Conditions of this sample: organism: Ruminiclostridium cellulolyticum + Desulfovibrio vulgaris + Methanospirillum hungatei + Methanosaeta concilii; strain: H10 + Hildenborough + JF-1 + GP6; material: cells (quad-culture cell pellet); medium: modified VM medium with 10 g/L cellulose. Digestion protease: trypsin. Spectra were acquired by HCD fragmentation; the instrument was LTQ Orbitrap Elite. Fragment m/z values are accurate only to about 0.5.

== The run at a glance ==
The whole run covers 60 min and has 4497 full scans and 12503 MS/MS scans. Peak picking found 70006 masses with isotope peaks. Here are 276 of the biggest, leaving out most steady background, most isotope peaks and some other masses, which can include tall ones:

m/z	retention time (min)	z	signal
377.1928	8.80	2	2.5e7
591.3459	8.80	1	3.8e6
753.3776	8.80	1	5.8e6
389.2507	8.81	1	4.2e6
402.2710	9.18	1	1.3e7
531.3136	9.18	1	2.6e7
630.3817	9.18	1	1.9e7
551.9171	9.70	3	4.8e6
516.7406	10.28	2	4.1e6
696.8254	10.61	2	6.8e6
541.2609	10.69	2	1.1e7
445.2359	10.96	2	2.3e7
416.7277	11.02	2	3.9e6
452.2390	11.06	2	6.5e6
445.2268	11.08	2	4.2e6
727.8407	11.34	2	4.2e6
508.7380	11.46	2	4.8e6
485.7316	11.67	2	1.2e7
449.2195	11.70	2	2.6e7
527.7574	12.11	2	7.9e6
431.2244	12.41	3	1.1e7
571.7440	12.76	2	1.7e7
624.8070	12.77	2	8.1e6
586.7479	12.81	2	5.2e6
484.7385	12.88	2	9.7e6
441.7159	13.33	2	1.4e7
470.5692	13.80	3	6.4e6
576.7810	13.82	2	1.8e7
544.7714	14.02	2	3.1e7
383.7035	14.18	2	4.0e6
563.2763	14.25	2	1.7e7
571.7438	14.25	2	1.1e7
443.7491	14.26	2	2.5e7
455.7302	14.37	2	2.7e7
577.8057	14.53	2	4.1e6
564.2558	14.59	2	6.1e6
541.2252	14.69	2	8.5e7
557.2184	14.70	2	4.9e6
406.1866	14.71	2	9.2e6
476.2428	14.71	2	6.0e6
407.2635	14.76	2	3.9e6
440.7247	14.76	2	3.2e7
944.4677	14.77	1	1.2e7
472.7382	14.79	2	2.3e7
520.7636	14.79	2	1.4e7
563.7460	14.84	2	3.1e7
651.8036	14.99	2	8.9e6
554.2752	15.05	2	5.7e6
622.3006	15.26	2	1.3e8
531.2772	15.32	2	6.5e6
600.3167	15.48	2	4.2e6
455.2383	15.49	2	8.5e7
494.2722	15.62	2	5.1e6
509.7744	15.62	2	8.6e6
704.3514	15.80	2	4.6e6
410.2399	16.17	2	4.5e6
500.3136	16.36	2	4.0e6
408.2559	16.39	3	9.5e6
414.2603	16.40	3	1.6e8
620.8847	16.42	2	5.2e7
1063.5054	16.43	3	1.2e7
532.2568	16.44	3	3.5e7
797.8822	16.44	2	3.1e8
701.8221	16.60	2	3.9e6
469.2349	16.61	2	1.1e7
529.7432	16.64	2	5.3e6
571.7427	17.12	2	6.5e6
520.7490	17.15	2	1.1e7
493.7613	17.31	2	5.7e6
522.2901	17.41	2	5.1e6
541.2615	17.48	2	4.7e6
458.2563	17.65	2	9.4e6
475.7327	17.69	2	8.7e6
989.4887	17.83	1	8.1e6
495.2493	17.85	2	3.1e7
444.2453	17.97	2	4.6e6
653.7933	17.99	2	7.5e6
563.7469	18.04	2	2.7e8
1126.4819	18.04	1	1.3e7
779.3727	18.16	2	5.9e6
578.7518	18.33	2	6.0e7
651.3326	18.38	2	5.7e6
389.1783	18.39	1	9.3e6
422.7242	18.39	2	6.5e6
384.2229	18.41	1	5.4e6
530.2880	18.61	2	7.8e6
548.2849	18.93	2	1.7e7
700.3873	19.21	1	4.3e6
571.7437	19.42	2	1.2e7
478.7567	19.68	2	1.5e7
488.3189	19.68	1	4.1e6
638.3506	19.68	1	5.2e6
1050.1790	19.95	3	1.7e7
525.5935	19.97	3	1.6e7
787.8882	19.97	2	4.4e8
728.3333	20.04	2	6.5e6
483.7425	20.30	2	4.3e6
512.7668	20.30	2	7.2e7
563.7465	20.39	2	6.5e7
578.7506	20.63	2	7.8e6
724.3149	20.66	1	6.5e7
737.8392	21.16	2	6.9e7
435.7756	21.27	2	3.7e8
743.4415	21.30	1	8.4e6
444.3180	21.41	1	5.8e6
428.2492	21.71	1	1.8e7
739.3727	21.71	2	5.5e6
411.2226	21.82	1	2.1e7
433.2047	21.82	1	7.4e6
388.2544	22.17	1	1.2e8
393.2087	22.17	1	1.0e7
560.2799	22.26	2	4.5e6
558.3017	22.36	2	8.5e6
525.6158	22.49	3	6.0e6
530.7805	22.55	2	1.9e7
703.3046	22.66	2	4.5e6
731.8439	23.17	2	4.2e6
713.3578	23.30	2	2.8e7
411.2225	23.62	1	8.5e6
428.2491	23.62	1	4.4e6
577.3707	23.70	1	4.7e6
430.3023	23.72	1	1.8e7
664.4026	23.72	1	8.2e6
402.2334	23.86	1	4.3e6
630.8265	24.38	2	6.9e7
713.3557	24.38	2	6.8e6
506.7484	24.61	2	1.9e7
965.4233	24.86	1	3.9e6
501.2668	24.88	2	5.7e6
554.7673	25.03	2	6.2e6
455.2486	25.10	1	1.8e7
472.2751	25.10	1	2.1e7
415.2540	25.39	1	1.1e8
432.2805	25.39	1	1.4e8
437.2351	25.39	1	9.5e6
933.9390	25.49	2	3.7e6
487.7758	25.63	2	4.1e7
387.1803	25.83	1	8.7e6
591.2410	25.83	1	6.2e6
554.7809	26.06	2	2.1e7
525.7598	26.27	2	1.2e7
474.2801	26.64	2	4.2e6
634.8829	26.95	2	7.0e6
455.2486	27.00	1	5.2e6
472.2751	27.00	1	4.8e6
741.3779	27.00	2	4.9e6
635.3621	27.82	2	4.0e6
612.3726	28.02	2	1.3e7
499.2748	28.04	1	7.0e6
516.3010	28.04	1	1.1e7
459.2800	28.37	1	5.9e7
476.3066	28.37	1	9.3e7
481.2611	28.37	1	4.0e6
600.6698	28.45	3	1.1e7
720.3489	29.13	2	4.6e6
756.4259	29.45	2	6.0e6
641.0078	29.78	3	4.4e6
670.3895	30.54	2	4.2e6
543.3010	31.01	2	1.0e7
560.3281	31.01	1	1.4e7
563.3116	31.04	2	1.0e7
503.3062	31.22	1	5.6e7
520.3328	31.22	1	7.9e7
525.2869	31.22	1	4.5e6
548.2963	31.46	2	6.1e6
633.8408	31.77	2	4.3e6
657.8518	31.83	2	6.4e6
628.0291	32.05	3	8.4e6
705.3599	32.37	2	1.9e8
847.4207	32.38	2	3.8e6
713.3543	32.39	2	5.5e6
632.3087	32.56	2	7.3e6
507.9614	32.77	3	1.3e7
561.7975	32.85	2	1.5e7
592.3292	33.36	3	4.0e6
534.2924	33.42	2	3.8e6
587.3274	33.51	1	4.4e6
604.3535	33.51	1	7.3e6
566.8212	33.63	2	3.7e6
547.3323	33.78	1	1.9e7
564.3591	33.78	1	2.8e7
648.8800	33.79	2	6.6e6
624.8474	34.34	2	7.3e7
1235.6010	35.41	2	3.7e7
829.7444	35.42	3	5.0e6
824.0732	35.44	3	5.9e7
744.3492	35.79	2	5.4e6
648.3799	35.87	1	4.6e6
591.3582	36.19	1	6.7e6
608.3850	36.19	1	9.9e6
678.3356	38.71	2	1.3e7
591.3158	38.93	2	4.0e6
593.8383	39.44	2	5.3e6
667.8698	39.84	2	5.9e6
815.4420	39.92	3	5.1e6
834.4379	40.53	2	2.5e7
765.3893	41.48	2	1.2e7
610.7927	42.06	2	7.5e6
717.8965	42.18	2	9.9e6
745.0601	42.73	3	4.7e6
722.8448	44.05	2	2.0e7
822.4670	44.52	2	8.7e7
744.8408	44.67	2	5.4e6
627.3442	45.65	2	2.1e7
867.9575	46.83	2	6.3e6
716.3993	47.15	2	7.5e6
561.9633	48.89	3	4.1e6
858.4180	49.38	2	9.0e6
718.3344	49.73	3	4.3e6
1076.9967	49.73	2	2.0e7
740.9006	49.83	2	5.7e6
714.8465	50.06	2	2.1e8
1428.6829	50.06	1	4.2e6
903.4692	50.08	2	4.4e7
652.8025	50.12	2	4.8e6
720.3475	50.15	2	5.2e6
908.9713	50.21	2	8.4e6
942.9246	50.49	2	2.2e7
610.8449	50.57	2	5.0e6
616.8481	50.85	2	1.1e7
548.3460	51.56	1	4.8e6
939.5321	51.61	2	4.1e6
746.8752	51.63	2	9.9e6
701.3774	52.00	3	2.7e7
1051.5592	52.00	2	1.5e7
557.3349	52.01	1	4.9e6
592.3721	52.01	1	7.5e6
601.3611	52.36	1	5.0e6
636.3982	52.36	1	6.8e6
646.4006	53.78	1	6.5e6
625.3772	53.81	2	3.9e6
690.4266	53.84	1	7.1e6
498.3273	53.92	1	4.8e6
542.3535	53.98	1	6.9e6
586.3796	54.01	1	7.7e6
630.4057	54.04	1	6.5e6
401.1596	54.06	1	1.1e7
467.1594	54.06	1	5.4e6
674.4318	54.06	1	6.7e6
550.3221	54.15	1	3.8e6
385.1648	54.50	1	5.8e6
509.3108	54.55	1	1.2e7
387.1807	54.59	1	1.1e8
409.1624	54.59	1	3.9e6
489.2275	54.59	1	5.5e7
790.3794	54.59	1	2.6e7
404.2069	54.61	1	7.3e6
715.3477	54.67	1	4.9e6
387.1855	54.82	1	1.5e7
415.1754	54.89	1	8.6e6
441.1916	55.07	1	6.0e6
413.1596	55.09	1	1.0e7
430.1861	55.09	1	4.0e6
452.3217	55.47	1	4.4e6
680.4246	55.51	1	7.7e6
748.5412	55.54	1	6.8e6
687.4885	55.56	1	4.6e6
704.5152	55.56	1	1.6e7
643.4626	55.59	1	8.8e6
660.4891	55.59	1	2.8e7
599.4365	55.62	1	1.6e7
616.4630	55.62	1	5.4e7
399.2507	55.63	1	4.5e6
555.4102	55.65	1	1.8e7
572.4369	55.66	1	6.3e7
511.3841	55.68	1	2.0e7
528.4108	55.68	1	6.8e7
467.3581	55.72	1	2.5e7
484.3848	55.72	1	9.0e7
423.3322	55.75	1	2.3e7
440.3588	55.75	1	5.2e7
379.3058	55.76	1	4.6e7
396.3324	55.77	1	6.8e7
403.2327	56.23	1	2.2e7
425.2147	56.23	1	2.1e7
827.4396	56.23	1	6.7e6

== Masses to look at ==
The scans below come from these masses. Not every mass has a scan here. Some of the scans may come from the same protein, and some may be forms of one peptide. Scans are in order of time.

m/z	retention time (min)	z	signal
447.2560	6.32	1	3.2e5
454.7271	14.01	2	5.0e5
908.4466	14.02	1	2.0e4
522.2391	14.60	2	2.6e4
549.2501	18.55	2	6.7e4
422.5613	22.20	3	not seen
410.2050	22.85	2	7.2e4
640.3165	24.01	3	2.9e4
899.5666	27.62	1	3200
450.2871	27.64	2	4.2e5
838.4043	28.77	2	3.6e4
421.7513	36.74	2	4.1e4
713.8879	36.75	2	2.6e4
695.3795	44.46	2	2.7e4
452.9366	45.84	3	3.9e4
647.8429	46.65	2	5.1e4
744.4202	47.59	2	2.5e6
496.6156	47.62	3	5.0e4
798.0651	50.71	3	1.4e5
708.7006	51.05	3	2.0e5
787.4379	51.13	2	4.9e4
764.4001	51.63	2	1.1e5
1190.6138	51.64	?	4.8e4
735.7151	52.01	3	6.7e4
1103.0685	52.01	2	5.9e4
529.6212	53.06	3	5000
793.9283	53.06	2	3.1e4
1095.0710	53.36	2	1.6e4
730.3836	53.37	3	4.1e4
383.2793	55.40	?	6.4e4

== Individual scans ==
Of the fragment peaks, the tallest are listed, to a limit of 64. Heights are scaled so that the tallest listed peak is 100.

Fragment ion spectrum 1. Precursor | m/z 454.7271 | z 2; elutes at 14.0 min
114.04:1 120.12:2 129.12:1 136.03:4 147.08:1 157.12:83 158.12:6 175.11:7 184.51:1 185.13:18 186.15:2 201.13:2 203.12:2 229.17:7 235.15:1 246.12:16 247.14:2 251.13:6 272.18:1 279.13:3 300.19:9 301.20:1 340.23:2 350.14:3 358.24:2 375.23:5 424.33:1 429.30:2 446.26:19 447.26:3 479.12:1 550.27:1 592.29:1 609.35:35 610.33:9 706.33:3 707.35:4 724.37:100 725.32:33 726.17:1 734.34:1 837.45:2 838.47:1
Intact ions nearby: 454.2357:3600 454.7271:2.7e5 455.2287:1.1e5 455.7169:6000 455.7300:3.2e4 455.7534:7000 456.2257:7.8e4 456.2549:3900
Ions assigned: y_1 +R = 175.11 | y_5 = 609.35 | y_6 +D = 724.37 | b_2 +AI = 185.13 | b_3 +D = 300.19 | b_7 = 734.34 | y_6-NH3 = 707.35 | a_2 = 157.12 | y_5+i = 610.33 | y_6+i = 725.32
Assignment: AIDEGFTR
How sure: high, 99%
Other possibilities: none found
From: Aminotransferase (aspB, Q725H3, Nitratidesulfovibrio vulgaris)

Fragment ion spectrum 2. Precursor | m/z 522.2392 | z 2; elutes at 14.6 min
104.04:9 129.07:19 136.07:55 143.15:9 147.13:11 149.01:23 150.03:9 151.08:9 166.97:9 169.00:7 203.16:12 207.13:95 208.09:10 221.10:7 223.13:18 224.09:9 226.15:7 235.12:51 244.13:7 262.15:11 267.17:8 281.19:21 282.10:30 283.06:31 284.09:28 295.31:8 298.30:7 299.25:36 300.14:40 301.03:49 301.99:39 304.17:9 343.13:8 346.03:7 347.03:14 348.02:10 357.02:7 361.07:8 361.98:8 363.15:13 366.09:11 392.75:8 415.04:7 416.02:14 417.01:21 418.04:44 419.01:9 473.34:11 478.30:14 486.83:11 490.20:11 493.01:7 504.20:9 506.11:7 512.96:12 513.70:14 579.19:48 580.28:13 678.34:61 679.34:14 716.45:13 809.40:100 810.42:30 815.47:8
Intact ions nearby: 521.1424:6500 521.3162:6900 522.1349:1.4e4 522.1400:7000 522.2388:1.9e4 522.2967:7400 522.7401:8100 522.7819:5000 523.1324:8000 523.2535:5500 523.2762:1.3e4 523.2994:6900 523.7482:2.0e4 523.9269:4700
Ions assigned: y_1 +K = 147.13 | y_2 +D = 262.15 | y_3 +T = 363.15 | y_4 +D = 478.30 | y_5 +T = 579.19 | y_6 +V = 678.34 | y_7 +M = 809.40 | y_8^2 +Y = 486.83 | b_2 +AY = 235.12 | b_3 +M = 366.09 | y_1-H2O = 129.07 | y_2-H2O = 244.13 | a_2 = 207.13 | imm(M) = 104.04 | imm(Y) = 136.07 | y_5+i = 580.28 | y_6+i = 679.34 | y_7+i = 810.42
Assignment: AYMVTDTDK
How sure: high, 99%
Other possibilities: none found
From: Chaperonin GroEL (groEL, B8I5W0)

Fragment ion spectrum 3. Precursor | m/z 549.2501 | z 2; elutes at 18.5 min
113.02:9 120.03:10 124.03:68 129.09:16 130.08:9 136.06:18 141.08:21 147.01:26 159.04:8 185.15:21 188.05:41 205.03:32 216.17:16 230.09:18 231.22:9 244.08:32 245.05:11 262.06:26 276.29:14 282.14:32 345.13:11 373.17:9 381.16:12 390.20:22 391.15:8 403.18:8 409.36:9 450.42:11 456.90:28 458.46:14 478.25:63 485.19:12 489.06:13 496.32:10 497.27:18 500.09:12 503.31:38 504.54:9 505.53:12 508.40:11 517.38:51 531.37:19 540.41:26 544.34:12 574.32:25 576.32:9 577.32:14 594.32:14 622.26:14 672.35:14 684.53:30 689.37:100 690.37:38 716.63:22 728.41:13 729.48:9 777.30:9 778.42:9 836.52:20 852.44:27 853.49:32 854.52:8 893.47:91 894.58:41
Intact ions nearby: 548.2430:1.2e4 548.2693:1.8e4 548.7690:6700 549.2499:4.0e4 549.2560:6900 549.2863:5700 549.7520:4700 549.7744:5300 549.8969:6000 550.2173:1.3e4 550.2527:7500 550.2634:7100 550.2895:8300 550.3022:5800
Ions assigned: y_1 +K = 147.01 | y_2 +E = 276.29 | y_3 +N = 390.20 | y_4 +L = 503.31 | y_5 +A = 574.32 | y_6 +D = 689.37 | y_7 +F = 836.52 | y_8 +G = 893.47 | b_2 +GM[Oxidation] = 205.03 | b_3 +G = 262.06 | y_1-H2O = 129.09 | y_3-NH3 = 373.17 | y_6-NH3 = 672.35 | b_3-H2O = 244.08 | a_4 = 381.16 | parent-H2O^2 = 540.41 | imm(F) = 120.03 | y_6+i = 690.37 | y_8+i = 894.58
Assignment: GM[Oxidation]GFDALNEK
How sure: high, 99%
Other possibilities: none found
From: Chaperonin GroEL (groEL, B8I5W0)

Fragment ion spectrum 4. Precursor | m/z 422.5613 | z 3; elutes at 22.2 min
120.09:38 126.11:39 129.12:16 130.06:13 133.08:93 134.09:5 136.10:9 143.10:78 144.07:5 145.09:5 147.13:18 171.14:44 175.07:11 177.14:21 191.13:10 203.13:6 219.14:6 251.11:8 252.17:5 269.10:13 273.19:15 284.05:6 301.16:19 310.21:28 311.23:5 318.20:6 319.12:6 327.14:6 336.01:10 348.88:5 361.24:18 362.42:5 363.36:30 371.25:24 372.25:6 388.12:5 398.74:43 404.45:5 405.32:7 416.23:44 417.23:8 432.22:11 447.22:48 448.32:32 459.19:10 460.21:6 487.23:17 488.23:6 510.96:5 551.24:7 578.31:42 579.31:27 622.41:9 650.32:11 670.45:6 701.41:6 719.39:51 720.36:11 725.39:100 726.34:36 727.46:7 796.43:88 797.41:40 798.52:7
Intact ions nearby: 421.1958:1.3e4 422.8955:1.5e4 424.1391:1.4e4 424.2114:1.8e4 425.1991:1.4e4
Ions assigned: -
Assignment: none found

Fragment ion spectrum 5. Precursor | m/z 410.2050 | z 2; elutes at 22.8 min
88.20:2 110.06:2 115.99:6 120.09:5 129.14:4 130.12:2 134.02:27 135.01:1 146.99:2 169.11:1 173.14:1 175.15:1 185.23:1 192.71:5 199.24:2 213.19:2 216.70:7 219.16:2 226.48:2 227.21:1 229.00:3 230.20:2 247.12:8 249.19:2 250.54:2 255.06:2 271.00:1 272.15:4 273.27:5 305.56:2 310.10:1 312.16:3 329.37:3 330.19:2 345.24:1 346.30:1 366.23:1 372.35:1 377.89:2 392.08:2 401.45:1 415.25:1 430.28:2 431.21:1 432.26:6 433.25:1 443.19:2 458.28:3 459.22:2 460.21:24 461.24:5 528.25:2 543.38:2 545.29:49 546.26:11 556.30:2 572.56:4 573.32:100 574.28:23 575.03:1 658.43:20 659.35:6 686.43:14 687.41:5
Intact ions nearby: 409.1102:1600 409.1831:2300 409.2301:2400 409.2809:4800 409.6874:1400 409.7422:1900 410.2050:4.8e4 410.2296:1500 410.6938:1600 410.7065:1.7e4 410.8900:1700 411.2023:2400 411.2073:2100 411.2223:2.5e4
Ions assigned: y_1 +D = 134.02 | y_2 +I = 247.12 | b_2 +DR = 272.15 | b_4 +GM = 460.21 | b_5 +L = 573.32 | b_6 +I = 686.43 | y_1-H2O = 115.99 | b_3-NH3 = 312.16 | b_4-NH3 = 443.19 | a_1 = 88.20 | a_4 = 432.26 | a_5 = 545.29 | a_6 = 658.43 | b_4+i = 461.24 | b_5+i = 574.28
Assignment: DRGMLID
How sure: high, 98%
Other possibilities: none found
From: Putative regulatory protein Ccel_1792 (Ccel_1792, B8I2Z9)

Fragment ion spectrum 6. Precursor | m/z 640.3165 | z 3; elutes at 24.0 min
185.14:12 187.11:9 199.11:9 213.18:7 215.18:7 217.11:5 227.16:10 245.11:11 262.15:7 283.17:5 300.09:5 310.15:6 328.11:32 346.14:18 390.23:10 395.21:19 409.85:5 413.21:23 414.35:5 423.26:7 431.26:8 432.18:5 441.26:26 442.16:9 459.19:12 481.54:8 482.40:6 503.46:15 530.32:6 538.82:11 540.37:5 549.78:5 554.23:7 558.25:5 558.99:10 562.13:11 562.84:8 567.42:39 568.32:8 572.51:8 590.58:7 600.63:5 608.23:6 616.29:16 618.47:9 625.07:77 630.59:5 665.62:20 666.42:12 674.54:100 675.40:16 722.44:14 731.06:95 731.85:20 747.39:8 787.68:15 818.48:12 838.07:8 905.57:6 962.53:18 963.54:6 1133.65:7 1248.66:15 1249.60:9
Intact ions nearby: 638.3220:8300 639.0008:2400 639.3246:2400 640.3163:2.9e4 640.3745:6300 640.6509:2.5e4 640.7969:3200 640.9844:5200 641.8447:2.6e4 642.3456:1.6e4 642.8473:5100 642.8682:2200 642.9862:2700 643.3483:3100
Ions assigned: y_2 +SR = 262.15 | y_3 +K = 390.23 | y_4 +I = 503.46 | y_5 +D = 618.47 | y_6 +E = 747.39 | y_7 +A = 818.48 | y_7^2 = 409.85 | y_8 +S = 905.57 | y_9 +G = 962.53 | y_10^2 +N = 538.82 | y_11 +G = 1133.65 | y_11^2 = 567.42 | y_12 +D = 1248.66 | y_12^2 = 625.07 | y_13^2 +V = 674.54 | y_14^2 +I = 731.06 | y_15^2 +I = 787.68 | y_16^2 +T = 838.07 | b_2 +EN[Deamidated] = 245.11 | b_3 +T = 346.14 | b_4 +I = 459.19 | b_2-H2O = 227.16 | b_3-H2O = 328.11 | b_4-H2O = 441.26 | b_5-H2O = 554.23 | a_2 = 217.11 | a_4 = 431.26 | y_12-NH3^2 or y_12-H2O^2 = 616.29 | b_4-H2O+i = 442.16 | y_9+i = 963.54 | y_12+i = 1249.60
Assignment: EN[Deamidated]TIIVDGNGSAEDIKSR
How sure: fairly high, 95%
Other possibilities: none found
From: Chaperonin GroEL (groEL, B8I5W0)

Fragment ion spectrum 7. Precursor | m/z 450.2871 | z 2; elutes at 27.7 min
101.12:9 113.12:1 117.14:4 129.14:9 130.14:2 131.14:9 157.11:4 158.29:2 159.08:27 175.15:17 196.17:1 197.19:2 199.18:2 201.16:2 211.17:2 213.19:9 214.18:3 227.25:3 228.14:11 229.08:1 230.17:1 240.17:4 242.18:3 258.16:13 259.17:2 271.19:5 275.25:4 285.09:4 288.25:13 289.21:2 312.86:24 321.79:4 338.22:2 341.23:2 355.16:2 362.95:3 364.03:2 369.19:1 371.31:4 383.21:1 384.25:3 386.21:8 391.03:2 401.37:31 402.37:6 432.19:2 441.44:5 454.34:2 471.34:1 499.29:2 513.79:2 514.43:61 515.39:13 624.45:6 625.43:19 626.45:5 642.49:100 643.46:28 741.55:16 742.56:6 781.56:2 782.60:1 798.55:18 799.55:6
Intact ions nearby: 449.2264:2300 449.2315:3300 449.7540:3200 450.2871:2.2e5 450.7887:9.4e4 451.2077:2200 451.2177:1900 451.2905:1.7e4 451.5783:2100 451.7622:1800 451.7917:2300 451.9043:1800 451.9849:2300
Ions assigned: y_1 +R = 175.15 | y_2 +L = 288.25 | y_3 +I = 401.37 | y_4 +I = 514.43 | y_5 +Q = 642.49 | y_5^2 = 321.79 | y_6 +V = 741.55 | y_6^2 = 371.31 | y_7 +G = 798.55 | b_2 +TG = 159.08 | b_3 +V = 258.16 | b_4 +Q = 386.21 | b_5 +I = 499.29 | y_1-H2O = 157.11 | y_2-NH3 = 271.19 | y_3-NH3 = 384.25 | y_5-H2O = 624.45 | y_5-NH3 = 625.43 | y_7-NH3 = 781.56 | b_3-H2O = 240.17 | a_2 = 131.14 | parent-H2O^2 = 441.44 | y_3+i = 402.37 | y_4+i = 515.39 | y_5-NH3+i = 626.45 | y_5+i = 643.46 | y_6+i = 742.56 | y_7-NH3+i = 782.60 | y_7+i = 799.55
Assignment: TGVQIILR
How sure: high, 99%
Other possibilities: none found
From: Chaperonin GroEL (groEL, B8I5W0)

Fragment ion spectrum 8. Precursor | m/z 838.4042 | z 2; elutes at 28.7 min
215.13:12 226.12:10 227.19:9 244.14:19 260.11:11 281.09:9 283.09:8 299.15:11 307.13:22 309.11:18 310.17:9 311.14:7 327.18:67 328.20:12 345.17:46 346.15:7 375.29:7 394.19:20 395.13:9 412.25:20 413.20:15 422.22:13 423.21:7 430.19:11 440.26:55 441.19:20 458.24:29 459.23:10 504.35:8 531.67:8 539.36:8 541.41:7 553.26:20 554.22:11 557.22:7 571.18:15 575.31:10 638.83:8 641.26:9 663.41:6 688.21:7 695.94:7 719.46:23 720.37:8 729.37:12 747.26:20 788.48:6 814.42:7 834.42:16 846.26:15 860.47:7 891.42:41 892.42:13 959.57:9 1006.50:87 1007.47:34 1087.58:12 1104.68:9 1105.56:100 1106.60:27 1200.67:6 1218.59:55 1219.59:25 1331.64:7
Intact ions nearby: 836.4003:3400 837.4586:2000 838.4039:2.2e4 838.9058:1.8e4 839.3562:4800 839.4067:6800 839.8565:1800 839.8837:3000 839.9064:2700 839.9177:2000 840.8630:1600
Relative to scan 6, the neutral mass is about 243.13 Da lighter. Shifted by that mass: scan 6's y_4 to 260.11 (y_2 here), y_5 to 375.29 (y_3 here), y_6 to 504.35 (y_4 here), y_7 to 575.31 (y_5 here), y_9 to 719.46 (y_7 here).
Ions assigned: y_2 +IK = 260.11 | y_3 +D = 375.29 | y_4 +E = 504.35 | y_5 +A = 575.31 | y_7 +GS = 719.46 | y_8 +N[Deamidated] = 834.42 | y_9 +G = 891.42 | y_10 +D = 1006.50 | y_11 +V = 1105.56 | y_12 +I = 1218.59 | y_13 +I = 1331.64 | b_2 +EN = 244.14 | b_3 +T = 345.17 | b_4 +I = 458.24 | y_5-H2O = 557.22 | y_12-H2O = 1200.67 | b_2-H2O = 226.12 | b_3-H2O = 327.18 | b_4-H2O = 440.26 | a_4 = 430.19 | a_8 = 814.42 | b_5-H2O or y_11^2 = 553.26 | b_4+i = 459.23 | y_7+i = 720.37 | y_9+i = 892.42 | y_10+i = 1007.47 | y_11+i = 1106.60 | y_12+i = 1219.59
Assignment: ENTIIVDGN[Deamidated]GSAEDIK
How sure: fairly high, 95%
Other possibilities: none found
From: Chaperonin GroEL (groEL, B8I5W0)

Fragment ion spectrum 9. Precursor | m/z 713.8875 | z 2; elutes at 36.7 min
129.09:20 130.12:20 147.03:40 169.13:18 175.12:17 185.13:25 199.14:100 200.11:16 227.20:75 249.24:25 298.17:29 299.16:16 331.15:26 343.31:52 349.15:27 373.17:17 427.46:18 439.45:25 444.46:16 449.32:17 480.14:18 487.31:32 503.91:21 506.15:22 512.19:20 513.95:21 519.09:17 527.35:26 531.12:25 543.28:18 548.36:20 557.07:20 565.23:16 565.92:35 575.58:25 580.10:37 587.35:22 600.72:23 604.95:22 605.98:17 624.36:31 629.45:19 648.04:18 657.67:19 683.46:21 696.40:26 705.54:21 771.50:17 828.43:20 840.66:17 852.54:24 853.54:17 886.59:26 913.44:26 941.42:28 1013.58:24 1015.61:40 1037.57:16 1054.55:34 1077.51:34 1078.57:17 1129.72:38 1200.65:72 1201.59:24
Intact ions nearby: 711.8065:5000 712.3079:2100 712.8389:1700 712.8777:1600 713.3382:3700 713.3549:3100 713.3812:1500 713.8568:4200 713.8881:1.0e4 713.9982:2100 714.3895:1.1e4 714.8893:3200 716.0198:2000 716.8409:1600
Ions assigned: -
Assignment: no peptide assigned

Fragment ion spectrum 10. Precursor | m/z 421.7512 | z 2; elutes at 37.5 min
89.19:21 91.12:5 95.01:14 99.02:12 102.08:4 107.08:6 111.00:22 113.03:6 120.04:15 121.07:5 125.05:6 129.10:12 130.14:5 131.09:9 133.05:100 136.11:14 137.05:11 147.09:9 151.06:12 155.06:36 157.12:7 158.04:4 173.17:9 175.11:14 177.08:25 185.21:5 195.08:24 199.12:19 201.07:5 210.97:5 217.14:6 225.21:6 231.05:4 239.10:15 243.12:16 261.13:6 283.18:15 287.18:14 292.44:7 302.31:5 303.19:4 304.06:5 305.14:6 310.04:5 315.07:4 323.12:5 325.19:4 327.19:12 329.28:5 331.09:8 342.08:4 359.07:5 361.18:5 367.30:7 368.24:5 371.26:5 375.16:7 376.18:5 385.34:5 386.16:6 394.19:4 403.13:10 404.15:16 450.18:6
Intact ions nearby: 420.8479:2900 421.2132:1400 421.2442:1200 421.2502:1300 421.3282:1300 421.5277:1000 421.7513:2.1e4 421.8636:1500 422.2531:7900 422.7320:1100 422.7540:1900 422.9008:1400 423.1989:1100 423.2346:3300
Ions assigned: -
Assignment: no reliable match

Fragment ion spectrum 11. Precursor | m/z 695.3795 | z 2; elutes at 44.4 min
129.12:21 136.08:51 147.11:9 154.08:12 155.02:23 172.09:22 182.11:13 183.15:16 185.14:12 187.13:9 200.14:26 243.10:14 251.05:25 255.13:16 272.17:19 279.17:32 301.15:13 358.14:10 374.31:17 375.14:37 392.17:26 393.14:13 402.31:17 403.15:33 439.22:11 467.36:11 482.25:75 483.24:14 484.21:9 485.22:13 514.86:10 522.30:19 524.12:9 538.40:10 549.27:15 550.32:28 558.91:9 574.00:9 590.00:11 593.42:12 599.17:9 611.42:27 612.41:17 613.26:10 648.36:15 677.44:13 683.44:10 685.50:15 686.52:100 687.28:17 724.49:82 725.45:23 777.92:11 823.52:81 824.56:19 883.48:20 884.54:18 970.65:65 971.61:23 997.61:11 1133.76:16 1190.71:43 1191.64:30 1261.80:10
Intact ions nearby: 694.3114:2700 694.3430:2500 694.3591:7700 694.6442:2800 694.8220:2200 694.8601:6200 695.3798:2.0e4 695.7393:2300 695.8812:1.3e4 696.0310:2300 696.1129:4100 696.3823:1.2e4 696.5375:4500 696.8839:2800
Ions assigned: y_2 +PR = 272.17 | y_4 +PI = 482.25 | y_5 +E = 611.42 | y_6 +L = 724.49 | y_7 +V = 823.52 | y_8 +F = 970.65 | y_9 +Y = 1133.76 | y_10 +G = 1190.71 | y_11 +A = 1261.80 | b_2 +QA = 200.14 | y_5-H2O = 593.42 | b_2-H2O = 182.11 | b_2-NH3 = 183.15 | b_4-H2O = 402.31 | b_4-NH3 = 403.15 | b_5-H2O = 549.27 | b_5-NH3 = 550.32 | b_6-H2O = 648.36 | a_2 = 172.09 | a_4 = 392.17 | parent-H2O^2 = 686.52 | imm(Y) = 136.08 | y_4+i = 483.24 | y_6+i = 725.45 | y_7+i = 824.56 | y_8+i = 971.61 | y_10+i = 1191.64
Assignment: QAGYFVLEPIPR
How sure: high, 99%
Other possibilities: none found
From: Uncharacterized protein (Ccel_2721, B8I7G1)

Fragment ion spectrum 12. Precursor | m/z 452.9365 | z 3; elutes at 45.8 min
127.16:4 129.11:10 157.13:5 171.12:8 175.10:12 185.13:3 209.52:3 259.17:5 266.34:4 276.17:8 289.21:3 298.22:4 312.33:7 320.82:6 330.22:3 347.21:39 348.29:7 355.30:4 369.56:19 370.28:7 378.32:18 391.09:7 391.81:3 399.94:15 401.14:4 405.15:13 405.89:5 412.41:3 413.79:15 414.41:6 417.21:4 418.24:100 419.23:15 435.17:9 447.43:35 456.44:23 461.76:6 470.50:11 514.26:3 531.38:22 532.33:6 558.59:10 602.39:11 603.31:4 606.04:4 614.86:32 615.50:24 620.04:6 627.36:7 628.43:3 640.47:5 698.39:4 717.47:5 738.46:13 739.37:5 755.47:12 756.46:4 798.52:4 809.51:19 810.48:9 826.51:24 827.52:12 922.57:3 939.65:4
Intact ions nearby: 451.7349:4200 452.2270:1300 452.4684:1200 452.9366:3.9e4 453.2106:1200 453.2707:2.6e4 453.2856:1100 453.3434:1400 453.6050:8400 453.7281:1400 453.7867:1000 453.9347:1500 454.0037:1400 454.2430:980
Ions assigned: y_1 +R = 175.10 | y_2 +T = 276.17 | y_3 +A = 347.21 | y_4 +A = 418.24 | y_5 +L = 531.38 | y_6 +A = 602.39 | y_7 +D = 717.47 | y_10^2 +RIE = 558.59 | y_11^2 +L = 614.86 | b_5 = 640.47 | b_5^2 = 320.82 | b_6 +D = 755.47 | b_6^2 = 378.32 | b_7 +A = 826.51 | b_7^2 = 413.79 | b_8 +L = 939.65 | b_8^2 = 470.50 | y_1-H2O = 157.13 | y_2-NH3 = 259.17 | y_3-NH3 = 330.22 | b_6-NH3 = 738.46 | b_7-NH3 = 809.51 | b_8-NH3 = 922.57 | a_3 = 370.28 | y_4+i = 419.23 | y_6+i = 603.31 | b_6-NH3+i = 739.37 | b_6+i = 756.46 | b_7-NH3+i = 810.48 | b_7+i = 827.52
Assignment: KLRIEDALAATR
How sure: high, 99%
Other possibilities: none found
From: Chaperonin GroEL (groEL, B8I5W0)

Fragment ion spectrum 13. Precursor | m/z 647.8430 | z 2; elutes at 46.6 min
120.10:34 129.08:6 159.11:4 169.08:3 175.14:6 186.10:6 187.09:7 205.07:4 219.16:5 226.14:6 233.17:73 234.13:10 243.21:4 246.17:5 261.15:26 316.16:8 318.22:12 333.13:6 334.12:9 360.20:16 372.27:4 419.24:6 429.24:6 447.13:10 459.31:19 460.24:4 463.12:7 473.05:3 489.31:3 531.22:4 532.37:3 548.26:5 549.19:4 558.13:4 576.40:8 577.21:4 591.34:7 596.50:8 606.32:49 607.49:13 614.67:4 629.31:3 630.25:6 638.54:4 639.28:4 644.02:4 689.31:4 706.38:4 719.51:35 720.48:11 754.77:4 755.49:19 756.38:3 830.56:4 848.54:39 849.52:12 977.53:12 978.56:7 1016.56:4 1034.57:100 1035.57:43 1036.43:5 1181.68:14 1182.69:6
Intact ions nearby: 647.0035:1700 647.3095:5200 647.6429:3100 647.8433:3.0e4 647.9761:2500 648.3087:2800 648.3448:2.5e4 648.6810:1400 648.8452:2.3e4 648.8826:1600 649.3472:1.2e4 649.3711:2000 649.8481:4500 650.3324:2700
Ions assigned: y_1 +R = 175.14 | y_2 +A = 246.17 | y_3 +N = 360.20 | y_4 +V = 459.31 | y_5 +F = 606.32 | y_6 +I = 719.51 | y_7 +E = 848.54 | y_8 +E = 977.53 | y_8^2 = 489.31 | y_9 +G = 1034.57 | y_10 +F = 1181.68 | y_10^2 = 591.34 | b_2 +LF = 261.15 | b_3 +G = 318.22 | b_4 +E = 447.13 | b_5 +E = 576.40 | b_6 +I = 689.31 | y_7-H2O = 830.56 | y_9-H2O = 1016.56 | b_2-H2O = 243.21 | b_4-H2O = 429.24 | a_2 = 233.17 | a_4 = 419.24 | a_5 = 548.26 | imm(F) = 120.10 | y_4+i = 460.24 | b_5+i = 577.21 | y_5+i = 607.49 | y_6+i = 720.48 | y_7+i = 849.52 | y_8+i = 978.56 | y_9+i = 1035.57 | y_10+i = 1182.69
Assignment: LFGEEIFVNAR
How sure: high, 99%
Other possibilities: none found
From: RNA-metabolising metallo-beta-lactamase (Ccel_1759, B8I2W7)

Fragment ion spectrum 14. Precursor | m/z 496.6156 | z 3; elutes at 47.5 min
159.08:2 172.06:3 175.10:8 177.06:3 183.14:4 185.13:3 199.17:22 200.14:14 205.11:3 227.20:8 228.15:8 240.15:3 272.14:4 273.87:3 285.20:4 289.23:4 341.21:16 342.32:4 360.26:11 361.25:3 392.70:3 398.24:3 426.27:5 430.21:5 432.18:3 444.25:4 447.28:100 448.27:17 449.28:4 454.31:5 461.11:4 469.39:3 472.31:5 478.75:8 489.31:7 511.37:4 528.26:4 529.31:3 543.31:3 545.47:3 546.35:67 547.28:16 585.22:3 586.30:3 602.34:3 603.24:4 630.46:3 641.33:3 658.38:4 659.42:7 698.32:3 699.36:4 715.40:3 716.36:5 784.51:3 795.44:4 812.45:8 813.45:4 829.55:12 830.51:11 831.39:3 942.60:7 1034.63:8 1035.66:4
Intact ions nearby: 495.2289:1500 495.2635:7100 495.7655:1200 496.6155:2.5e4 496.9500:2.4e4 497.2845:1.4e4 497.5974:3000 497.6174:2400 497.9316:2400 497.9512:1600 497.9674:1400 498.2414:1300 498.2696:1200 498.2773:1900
Ions assigned: y_1 +R = 175.10 | y_2 +N = 289.23 | y_3 +A = 360.26 | y_4 +S = 447.28 | y_5 +V = 546.35 | y_6 +I = 659.42 | y_9^2 +FGN = 489.31 | y_10 +G = 1034.63 | b_2 +LI = 227.20 | b_3 +N = 341.21 | b_4 +I = 454.31 | b_5 +G = 511.37 | b_6 +F = 658.38 | b_7 +G = 715.40 | b_8 +N = 829.55 | b_9 +I = 942.60 | y_2-NH3 = 272.14 | y_4-NH3 = 430.21 | a_2 = 199.17 | y_3+i = 361.25 | y_4+i = 448.27 | y_5+i = 547.28 | y_10+i = 1035.66
Assignment: LINIGFGNIVSANR
How sure: high, 99%
Other possibilities: none found
From: Putative regulatory protein Ccel_1792 (Ccel_1792, B8I2Z9)

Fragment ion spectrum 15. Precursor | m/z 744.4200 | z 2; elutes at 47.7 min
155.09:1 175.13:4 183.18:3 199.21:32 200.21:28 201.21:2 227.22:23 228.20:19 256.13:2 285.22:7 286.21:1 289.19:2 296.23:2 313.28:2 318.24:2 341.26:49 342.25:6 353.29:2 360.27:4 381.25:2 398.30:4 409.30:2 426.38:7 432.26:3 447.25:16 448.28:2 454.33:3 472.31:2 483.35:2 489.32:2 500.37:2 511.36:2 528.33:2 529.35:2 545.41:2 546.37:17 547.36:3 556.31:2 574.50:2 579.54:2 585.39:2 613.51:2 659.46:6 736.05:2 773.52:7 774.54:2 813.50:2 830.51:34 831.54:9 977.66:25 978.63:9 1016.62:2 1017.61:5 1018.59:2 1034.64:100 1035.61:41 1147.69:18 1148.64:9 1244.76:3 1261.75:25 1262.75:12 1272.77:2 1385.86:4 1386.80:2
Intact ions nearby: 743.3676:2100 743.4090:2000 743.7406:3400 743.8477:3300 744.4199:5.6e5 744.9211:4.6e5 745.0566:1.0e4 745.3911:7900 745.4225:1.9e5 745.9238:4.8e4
Same neutral mass as scan 14, at another charge and at about the same time. Shared peaks include scan 14's y_1, y_2, y_3, y_4, y_5, y_6, y_9^2 and y_10.
Ions assigned: y_1 +R = 175.13 | y_2 +N = 289.19 | y_3 +A = 360.27 | y_4 +S = 447.25 | y_5 +V = 546.37 | y_6 +I = 659.46 | y_7 +N = 773.52 | y_8 +G = 830.51 | y_9 +F = 977.66 | y_9^2 = 489.32 | y_10 +G = 1034.64 | y_11 +I = 1147.69 | y_11^2 = 574.50 | y_12 +N = 1261.75 | b_2 +LI = 227.22 | b_3 +N = 341.26 | b_4 +I = 454.33 | b_5 +G = 511.36 | y_5-H2O = 528.33 | y_10-H2O = 1016.62 | y_10-NH3 = 1017.61 | y_12-NH3 = 1244.76 | a_2 = 199.21 | a_3 = 313.28 | a_4 = 426.38 | y_4+i = 448.28 | y_5+i = 547.36 | y_7+i = 774.54 | y_8+i = 831.54 | y_9+i = 978.63 | y_10-NH3+i = 1018.59 | y_10+i = 1035.61 | y_11+i = 1148.64 | y_12+i = 1262.75
Assignment: LINIGFGNIVSANR
How sure: high, 99%
Other possibilities: none found
From: Putative regulatory protein Ccel_1792 (Ccel_1792, B8I2Z9)

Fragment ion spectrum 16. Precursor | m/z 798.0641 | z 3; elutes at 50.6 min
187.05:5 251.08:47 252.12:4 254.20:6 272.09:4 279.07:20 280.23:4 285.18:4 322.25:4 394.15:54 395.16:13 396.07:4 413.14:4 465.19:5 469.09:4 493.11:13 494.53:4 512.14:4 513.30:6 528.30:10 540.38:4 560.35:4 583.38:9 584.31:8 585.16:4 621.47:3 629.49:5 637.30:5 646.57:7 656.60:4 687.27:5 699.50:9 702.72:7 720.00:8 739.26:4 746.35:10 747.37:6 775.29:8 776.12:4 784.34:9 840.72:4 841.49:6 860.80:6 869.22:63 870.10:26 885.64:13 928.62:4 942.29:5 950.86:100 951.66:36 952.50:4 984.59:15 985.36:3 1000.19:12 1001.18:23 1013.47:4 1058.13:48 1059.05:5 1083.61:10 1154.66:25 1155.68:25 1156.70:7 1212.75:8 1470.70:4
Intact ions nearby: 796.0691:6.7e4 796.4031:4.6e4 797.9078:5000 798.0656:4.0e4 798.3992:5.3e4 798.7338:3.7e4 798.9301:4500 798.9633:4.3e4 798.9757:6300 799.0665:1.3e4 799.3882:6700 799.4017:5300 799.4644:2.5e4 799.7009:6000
Ions assigned: y_5 = 528.30 | y_6 +T = 629.49 | y_8 +VL = 841.49 | y_9 +S = 928.62 | y_11 +PE = 1154.66 | y_12^2 +H = 646.57 | y_13^2 +F = 720.00 | y_14^2 +Q = 784.34 | y_15^2 +L = 840.72 | y_16^2 +G = 869.22 | y_17^2 +Y = 950.86 | y_18^2 +V = 1000.19 | b_2 +DY = 279.07 | b_3 +D = 394.15 | b_4 +V = 493.11 | y_12-H2O^2 = 637.30 | y_19-H2O^3 = 699.50 | b_9-H2O = 1083.61 | a_2 = 251.08 | b_3+i = 395.16
Assignment: DYDVYGLQFHPESVLTPNGIK
How sure: high, 99%
Other possibilities: none found
From: Glutamine amidotransferase of anthranilate synthase (Ccel_3214, B8I0U8)

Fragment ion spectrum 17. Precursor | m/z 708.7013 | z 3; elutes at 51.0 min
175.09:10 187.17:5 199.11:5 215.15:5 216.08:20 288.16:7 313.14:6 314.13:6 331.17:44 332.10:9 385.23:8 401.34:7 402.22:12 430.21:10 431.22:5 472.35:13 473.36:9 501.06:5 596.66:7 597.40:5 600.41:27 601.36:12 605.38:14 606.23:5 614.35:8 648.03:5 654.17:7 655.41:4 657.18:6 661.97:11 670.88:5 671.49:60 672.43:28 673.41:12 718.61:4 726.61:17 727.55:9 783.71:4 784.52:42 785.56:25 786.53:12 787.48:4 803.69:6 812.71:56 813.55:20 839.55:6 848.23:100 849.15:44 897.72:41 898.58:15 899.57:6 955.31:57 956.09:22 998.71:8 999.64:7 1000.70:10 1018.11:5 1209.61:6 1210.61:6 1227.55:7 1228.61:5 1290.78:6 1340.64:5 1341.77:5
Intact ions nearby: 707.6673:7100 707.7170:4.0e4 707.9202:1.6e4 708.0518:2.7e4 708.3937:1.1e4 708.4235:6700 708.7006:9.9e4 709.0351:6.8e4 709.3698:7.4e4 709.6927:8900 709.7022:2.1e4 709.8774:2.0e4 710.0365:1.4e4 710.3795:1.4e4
Ions assigned: -
Assignment: no peptide assigned

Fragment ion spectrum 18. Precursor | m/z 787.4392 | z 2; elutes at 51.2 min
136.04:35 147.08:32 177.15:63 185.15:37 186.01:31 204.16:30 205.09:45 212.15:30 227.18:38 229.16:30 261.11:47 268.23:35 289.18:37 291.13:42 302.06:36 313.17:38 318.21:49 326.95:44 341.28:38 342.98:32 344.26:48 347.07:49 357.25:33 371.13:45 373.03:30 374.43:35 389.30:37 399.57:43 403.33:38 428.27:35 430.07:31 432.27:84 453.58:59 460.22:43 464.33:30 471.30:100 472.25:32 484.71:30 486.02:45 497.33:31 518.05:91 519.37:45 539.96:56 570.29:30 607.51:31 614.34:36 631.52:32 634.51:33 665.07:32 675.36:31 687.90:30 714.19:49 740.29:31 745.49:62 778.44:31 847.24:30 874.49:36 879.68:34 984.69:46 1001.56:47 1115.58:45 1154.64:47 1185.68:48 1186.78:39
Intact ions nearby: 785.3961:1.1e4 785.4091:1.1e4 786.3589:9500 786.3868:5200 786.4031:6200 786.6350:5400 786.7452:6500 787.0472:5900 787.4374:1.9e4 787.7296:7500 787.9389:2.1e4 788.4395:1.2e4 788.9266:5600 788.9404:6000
Ions assigned: y_1 +K = 147.08 | y_2 +G = 204.16 | y_3 +S = 291.13 | y_6 +LLN = 631.52 | y_7 +N = 745.49 | y_9 +QQ = 1001.56 | y_11 +AL = 1185.68 | b_2 +GF = 205.09 | b_3 +I = 318.21 | b_4 +A = 389.30 | b_5 +A = 460.22 | a_2 = 177.15 | parent-H2O^2 = 778.44 | y_11+i = 1186.78
Assignment: GFIAALQQNLLNSGK
How sure: high, 99%
Other possibilities: none found
From: Mannitol dehydrogenase domain protein (Ccel_0139, B8I4H3)

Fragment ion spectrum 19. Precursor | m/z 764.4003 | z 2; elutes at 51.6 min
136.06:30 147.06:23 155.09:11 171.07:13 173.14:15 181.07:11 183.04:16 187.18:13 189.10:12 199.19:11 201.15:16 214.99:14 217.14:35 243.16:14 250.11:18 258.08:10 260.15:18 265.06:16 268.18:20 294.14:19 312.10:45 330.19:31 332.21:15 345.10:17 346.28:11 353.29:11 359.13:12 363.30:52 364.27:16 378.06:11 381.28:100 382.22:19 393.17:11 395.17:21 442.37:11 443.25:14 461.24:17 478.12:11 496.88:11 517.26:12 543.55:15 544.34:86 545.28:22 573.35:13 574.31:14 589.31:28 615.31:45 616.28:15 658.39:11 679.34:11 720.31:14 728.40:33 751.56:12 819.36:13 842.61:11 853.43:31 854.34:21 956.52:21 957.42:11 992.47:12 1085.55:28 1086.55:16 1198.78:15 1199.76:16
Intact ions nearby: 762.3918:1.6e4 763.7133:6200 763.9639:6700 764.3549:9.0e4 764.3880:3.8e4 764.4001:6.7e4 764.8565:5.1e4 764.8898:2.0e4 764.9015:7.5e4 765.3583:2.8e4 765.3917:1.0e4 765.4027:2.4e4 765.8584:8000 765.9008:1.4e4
Ions assigned: y_1 +K = 147.06 | y_2 +F = 294.14 | y_3 +T = 395.17 | y_5 +GY = 615.31 | y_6 +I = 728.40 | y_8 +DI = 956.52 | y_9 +E = 1085.55 | y_9^2 = 543.55 | y_10 +L = 1198.78 | b_2 +IS = 201.15 | b_3 +E = 330.19 | b_4 +L = 443.25 | b_2-H2O = 183.04 | b_3-H2O = 312.10 | a_2 = 173.14 | a_5 = 544.34 | imm(Y) = 136.06 | y_5+i = 616.28 | y_8+i = 957.42 | y_9+i = 1086.55
Assignment: ISELEDIIGYTFK
How sure: high, 99%
Other possibilities: none found
From: Ribonuclease 3 (rnc, B8I7R0)

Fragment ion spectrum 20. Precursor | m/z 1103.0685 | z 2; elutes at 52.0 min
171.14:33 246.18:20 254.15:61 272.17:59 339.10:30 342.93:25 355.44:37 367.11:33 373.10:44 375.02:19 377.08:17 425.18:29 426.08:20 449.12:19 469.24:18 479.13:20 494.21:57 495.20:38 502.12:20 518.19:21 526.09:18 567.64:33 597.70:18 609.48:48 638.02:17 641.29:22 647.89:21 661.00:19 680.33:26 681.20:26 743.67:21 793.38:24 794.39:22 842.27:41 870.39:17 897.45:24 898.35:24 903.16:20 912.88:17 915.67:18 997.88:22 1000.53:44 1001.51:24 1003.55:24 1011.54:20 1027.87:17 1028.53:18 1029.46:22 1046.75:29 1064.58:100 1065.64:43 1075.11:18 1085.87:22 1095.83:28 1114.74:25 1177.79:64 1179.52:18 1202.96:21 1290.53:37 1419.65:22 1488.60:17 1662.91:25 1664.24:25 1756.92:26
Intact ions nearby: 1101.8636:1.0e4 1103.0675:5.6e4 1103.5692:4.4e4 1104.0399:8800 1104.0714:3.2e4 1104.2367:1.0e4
Ions assigned: y_4 = 494.21 | y_5 +D = 609.48 | y_6 +A = 680.33 | y_7 +I = 793.38 | y_10 +GTL = 1064.58 | y_11 +I = 1177.79 | y_12 +L = 1290.53 | y_13 +E = 1419.65 | y_15 +NE = 1662.91 | b_2 +VA = 171.14 | b_3 +T = 272.17 | b_9 = 915.67 | b_10 +L = 1028.53 | b_3-H2O = 254.15 | b_9-H2O = 897.45 | b_10-NH3 = 1011.54 | y_10+i = 1065.64
Assignment: VATISANEELIGTLIADAM[Oxidation]EK
How sure: high, 99%
Other possibilities: none found
From: Chaperonin GroEL (groEL, B8I5W0)

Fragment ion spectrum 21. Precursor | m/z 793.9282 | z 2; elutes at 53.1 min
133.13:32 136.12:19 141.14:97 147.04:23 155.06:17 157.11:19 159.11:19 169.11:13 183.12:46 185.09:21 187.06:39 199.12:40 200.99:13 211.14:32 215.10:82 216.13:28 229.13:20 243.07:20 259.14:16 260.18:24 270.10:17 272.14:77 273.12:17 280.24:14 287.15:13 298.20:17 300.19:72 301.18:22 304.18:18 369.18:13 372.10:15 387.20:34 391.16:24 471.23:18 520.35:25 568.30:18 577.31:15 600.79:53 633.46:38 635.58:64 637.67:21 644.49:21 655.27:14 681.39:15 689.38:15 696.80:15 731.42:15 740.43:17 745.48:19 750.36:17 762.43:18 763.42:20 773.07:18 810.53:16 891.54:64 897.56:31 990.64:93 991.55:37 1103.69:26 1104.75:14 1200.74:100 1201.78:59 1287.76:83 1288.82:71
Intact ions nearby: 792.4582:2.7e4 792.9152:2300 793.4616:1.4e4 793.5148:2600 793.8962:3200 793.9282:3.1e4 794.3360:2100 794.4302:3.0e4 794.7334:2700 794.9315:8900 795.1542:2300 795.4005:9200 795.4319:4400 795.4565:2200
Ions assigned: y_1 +K = 147.04 | y_2 +L = 260.18 | y_4 +EM = 520.35 | y_5 +I = 633.46 | y_6 +E = 762.43 | y_7 +E = 891.54 | y_8 +V = 990.64 | y_9 +I = 1103.69 | y_10 +P = 1200.74 | y_10^2 = 600.79 | y_11 +S = 1287.76 | y_11^2 = 644.49 | b_2 +LW = 300.19 | b_3 +S = 387.20 | y_6-NH3 = 745.48 | b_3-H2O = 369.18 | a_2 = 272.14 | imm(W) = 159.11 | y_8+i = 991.55 | y_9+i = 1104.75 | y_10+i = 1201.78 | y_11+i = 1288.82
Assignment: LWSPIVEEIEMLK
How sure: high, 99%
Other possibilities: none found
From: Glycerol-3-phosphate dehydrogenase [NAD(P)+] (gpsA, B8I440)

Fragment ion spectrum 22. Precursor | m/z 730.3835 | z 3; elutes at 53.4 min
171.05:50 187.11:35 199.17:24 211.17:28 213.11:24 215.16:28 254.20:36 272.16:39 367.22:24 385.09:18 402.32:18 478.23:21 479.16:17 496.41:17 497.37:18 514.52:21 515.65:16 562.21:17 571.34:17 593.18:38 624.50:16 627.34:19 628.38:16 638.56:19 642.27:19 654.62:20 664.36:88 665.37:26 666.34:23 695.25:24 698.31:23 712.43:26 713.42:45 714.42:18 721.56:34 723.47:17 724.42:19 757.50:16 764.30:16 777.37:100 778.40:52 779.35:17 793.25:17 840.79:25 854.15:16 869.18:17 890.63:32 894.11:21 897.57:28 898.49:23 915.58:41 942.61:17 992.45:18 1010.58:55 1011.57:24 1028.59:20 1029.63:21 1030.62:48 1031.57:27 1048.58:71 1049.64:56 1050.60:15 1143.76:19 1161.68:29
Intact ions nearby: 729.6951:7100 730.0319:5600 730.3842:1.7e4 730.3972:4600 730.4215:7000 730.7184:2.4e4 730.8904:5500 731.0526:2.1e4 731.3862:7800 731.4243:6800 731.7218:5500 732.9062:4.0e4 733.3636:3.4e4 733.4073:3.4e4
Relative to scan 20, this peptide measures about 15.99 Da lighter. The peaks in common include scan 20's b_2, b_3, b_9 and b_10. Moved by the same mass: that scan's y_4 to 478.23, y_5 to 593.18, y_6 to 664.36, y_7 to 777.37, y_10 to 1048.58.
Ions assigned: y_4 = 478.23 | y_5 +D = 593.18 | y_6 +A = 664.36 | y_7 +I = 777.37 | y_8 +L = 890.63 | y_9^2 +T = 496.41 | y_10 +G = 1048.58 | y_11 +I = 1161.68 | b_2 +VA = 171.05 | b_3 +T = 272.16 | b_9 = 915.58 | b_10 +L = 1028.59 | b_11^2 +I = 571.34 | y_17-H2O^2 = 894.11 | b_3-H2O = 254.20 | b_4-H2O = 367.22 | b_9-H2O = 897.57 | parent-H2O^3 = 724.42 | y_6+i = 665.37 | y_7+i = 778.40 | y_10+i = 1049.64
Assignment: VATISANEELIGTLIADAMEK
How sure: high, 99%
Other possibilities: none found
From: Chaperonin GroEL (groEL, B8I5W0)

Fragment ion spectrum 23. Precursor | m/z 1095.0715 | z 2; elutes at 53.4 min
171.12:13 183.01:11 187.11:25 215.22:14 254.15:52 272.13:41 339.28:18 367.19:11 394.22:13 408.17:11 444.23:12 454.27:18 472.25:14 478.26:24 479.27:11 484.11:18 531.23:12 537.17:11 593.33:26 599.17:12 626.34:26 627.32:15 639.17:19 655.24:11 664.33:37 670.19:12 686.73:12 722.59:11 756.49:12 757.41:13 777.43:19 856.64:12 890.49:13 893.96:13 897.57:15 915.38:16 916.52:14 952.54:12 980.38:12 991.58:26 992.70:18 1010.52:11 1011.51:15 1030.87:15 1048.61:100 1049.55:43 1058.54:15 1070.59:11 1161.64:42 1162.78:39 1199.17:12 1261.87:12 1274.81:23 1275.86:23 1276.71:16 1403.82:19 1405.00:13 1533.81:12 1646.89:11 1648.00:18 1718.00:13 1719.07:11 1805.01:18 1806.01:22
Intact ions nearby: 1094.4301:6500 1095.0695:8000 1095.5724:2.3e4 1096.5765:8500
The same neutral mass as scan 22, in a different charge state and at about the same time. The peaks in common include that scan's b_9, y_4, y_5, y_6, y_7, y_8, y_10 and y_11.
Ions assigned: y_4 = 478.26 | y_5 +D = 593.33 | y_6 +A = 664.33 | y_7 +I = 777.43 | y_8 +L = 890.49 | y_9 +T = 991.58 | y_10 +G = 1048.61 | y_11 +I = 1161.64 | y_12 +L = 1274.81 | y_13 +E = 1403.82 | y_15 +NE = 1646.89 | y_16 +A = 1718.00 | y_17 +S = 1805.01 | b_2 +VA = 171.12 | b_3 +T = 272.13 | b_5 +IS = 472.25 | b_9 = 915.38 | b_3-H2O = 254.15 | b_4-H2O = 367.19 | b_5-H2O = 454.27 | b_9-H2O = 897.57 | b_10-H2O = 1010.52 | b_10-NH3 = 1011.51 | y_9+i = 992.70 | y_10+i = 1049.55 | y_11+i = 1162.78 | y_13+i = 1405.00 | y_16+i = 1719.07 | y_17+i = 1806.01
Assignment: VATISANEELIGTLIADAMEK
How sure: high, 99%
Other possibilities: none found
From: Chaperonin GroEL (groEL, B8I5W0)

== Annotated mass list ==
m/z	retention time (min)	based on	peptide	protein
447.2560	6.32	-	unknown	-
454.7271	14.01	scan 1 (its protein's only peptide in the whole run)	AIDEGFTR	aspB (rests on one peptide)
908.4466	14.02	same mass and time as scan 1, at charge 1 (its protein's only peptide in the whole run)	AIDEGFTR	aspB (rests on one peptide)
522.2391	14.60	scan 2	AYMVTDTDK	groEL
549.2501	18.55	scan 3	GM[Oxidation]GFDALNEK	groEL
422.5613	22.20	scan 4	unknown	-
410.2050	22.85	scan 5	DRGMLID	Ccel_1792
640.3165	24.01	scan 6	EN[Deamidated]TIIVDGNGSAEDIKSR	groEL
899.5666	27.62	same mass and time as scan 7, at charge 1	TGVQIILR	groEL
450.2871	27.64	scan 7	TGVQIILR	groEL
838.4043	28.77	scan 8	ENTIIVDGN[Deamidated]GSAEDIK	groEL
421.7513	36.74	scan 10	unknown	-
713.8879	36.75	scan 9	unknown	-
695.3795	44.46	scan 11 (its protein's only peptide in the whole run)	QAGYFVLEPIPR	Uncharacterized protein (B8I7G1) (rests on one peptide)
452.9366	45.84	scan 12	KLRIEDALAATR	groEL
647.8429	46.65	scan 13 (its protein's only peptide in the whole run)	LFGEEIFVNAR	RNA-metabolising metallo-beta-lactamase (B8I2W7) (rests on one peptide)
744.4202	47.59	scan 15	LINIGFGNIVSANR	Ccel_1792
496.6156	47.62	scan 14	LINIGFGNIVSANR	Ccel_1792
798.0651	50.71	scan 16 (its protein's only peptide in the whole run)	DYDVYGLQFHPESVLTPNGIK	Glutamine amidotransferase of anthranilate synthase (B8I0U8) (rests on one peptide)
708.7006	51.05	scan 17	unknown	-
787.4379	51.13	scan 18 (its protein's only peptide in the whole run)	GFIAALQQNLLNSGK	Mannitol dehydrogenase domain protein (B8I4H3) (rests on one peptide)
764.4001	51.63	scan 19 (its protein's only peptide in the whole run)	ISELEDIIGYTFK	rnc (rests on one peptide)
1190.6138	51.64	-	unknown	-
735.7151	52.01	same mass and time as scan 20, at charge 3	VATISANEELIGTLIADAM[Oxidation]EK	groEL
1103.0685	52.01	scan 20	VATISANEELIGTLIADAM[Oxidation]EK	groEL
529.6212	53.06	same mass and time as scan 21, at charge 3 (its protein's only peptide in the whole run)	LWSPIVEEIEMLK	gpsA (rests on one peptide)
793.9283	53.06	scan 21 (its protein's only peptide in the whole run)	LWSPIVEEIEMLK	gpsA (rests on one peptide)
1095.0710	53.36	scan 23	VATISANEELIGTLIADAMEK	groEL
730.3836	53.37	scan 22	VATISANEELIGTLIADAMEK	groEL
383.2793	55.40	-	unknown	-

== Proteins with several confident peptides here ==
- Scans 2, 3, 6, 7, 8, 12, 20, 22 and 23: 7 peptides of Chaperonin GroEL (groEL, B8I5W0). These scans cover residues 146-166, 200-208, 326-343, 391-402, 437-444 and 474-483 of its 543 residues.
- Scans 5, 14 and 15: 2 peptides of Putative regulatory protein Ccel_1792 (Ccel_1792, B8I2Z9). These scans cover residues 3-16 and 37-43 of its 92 residues.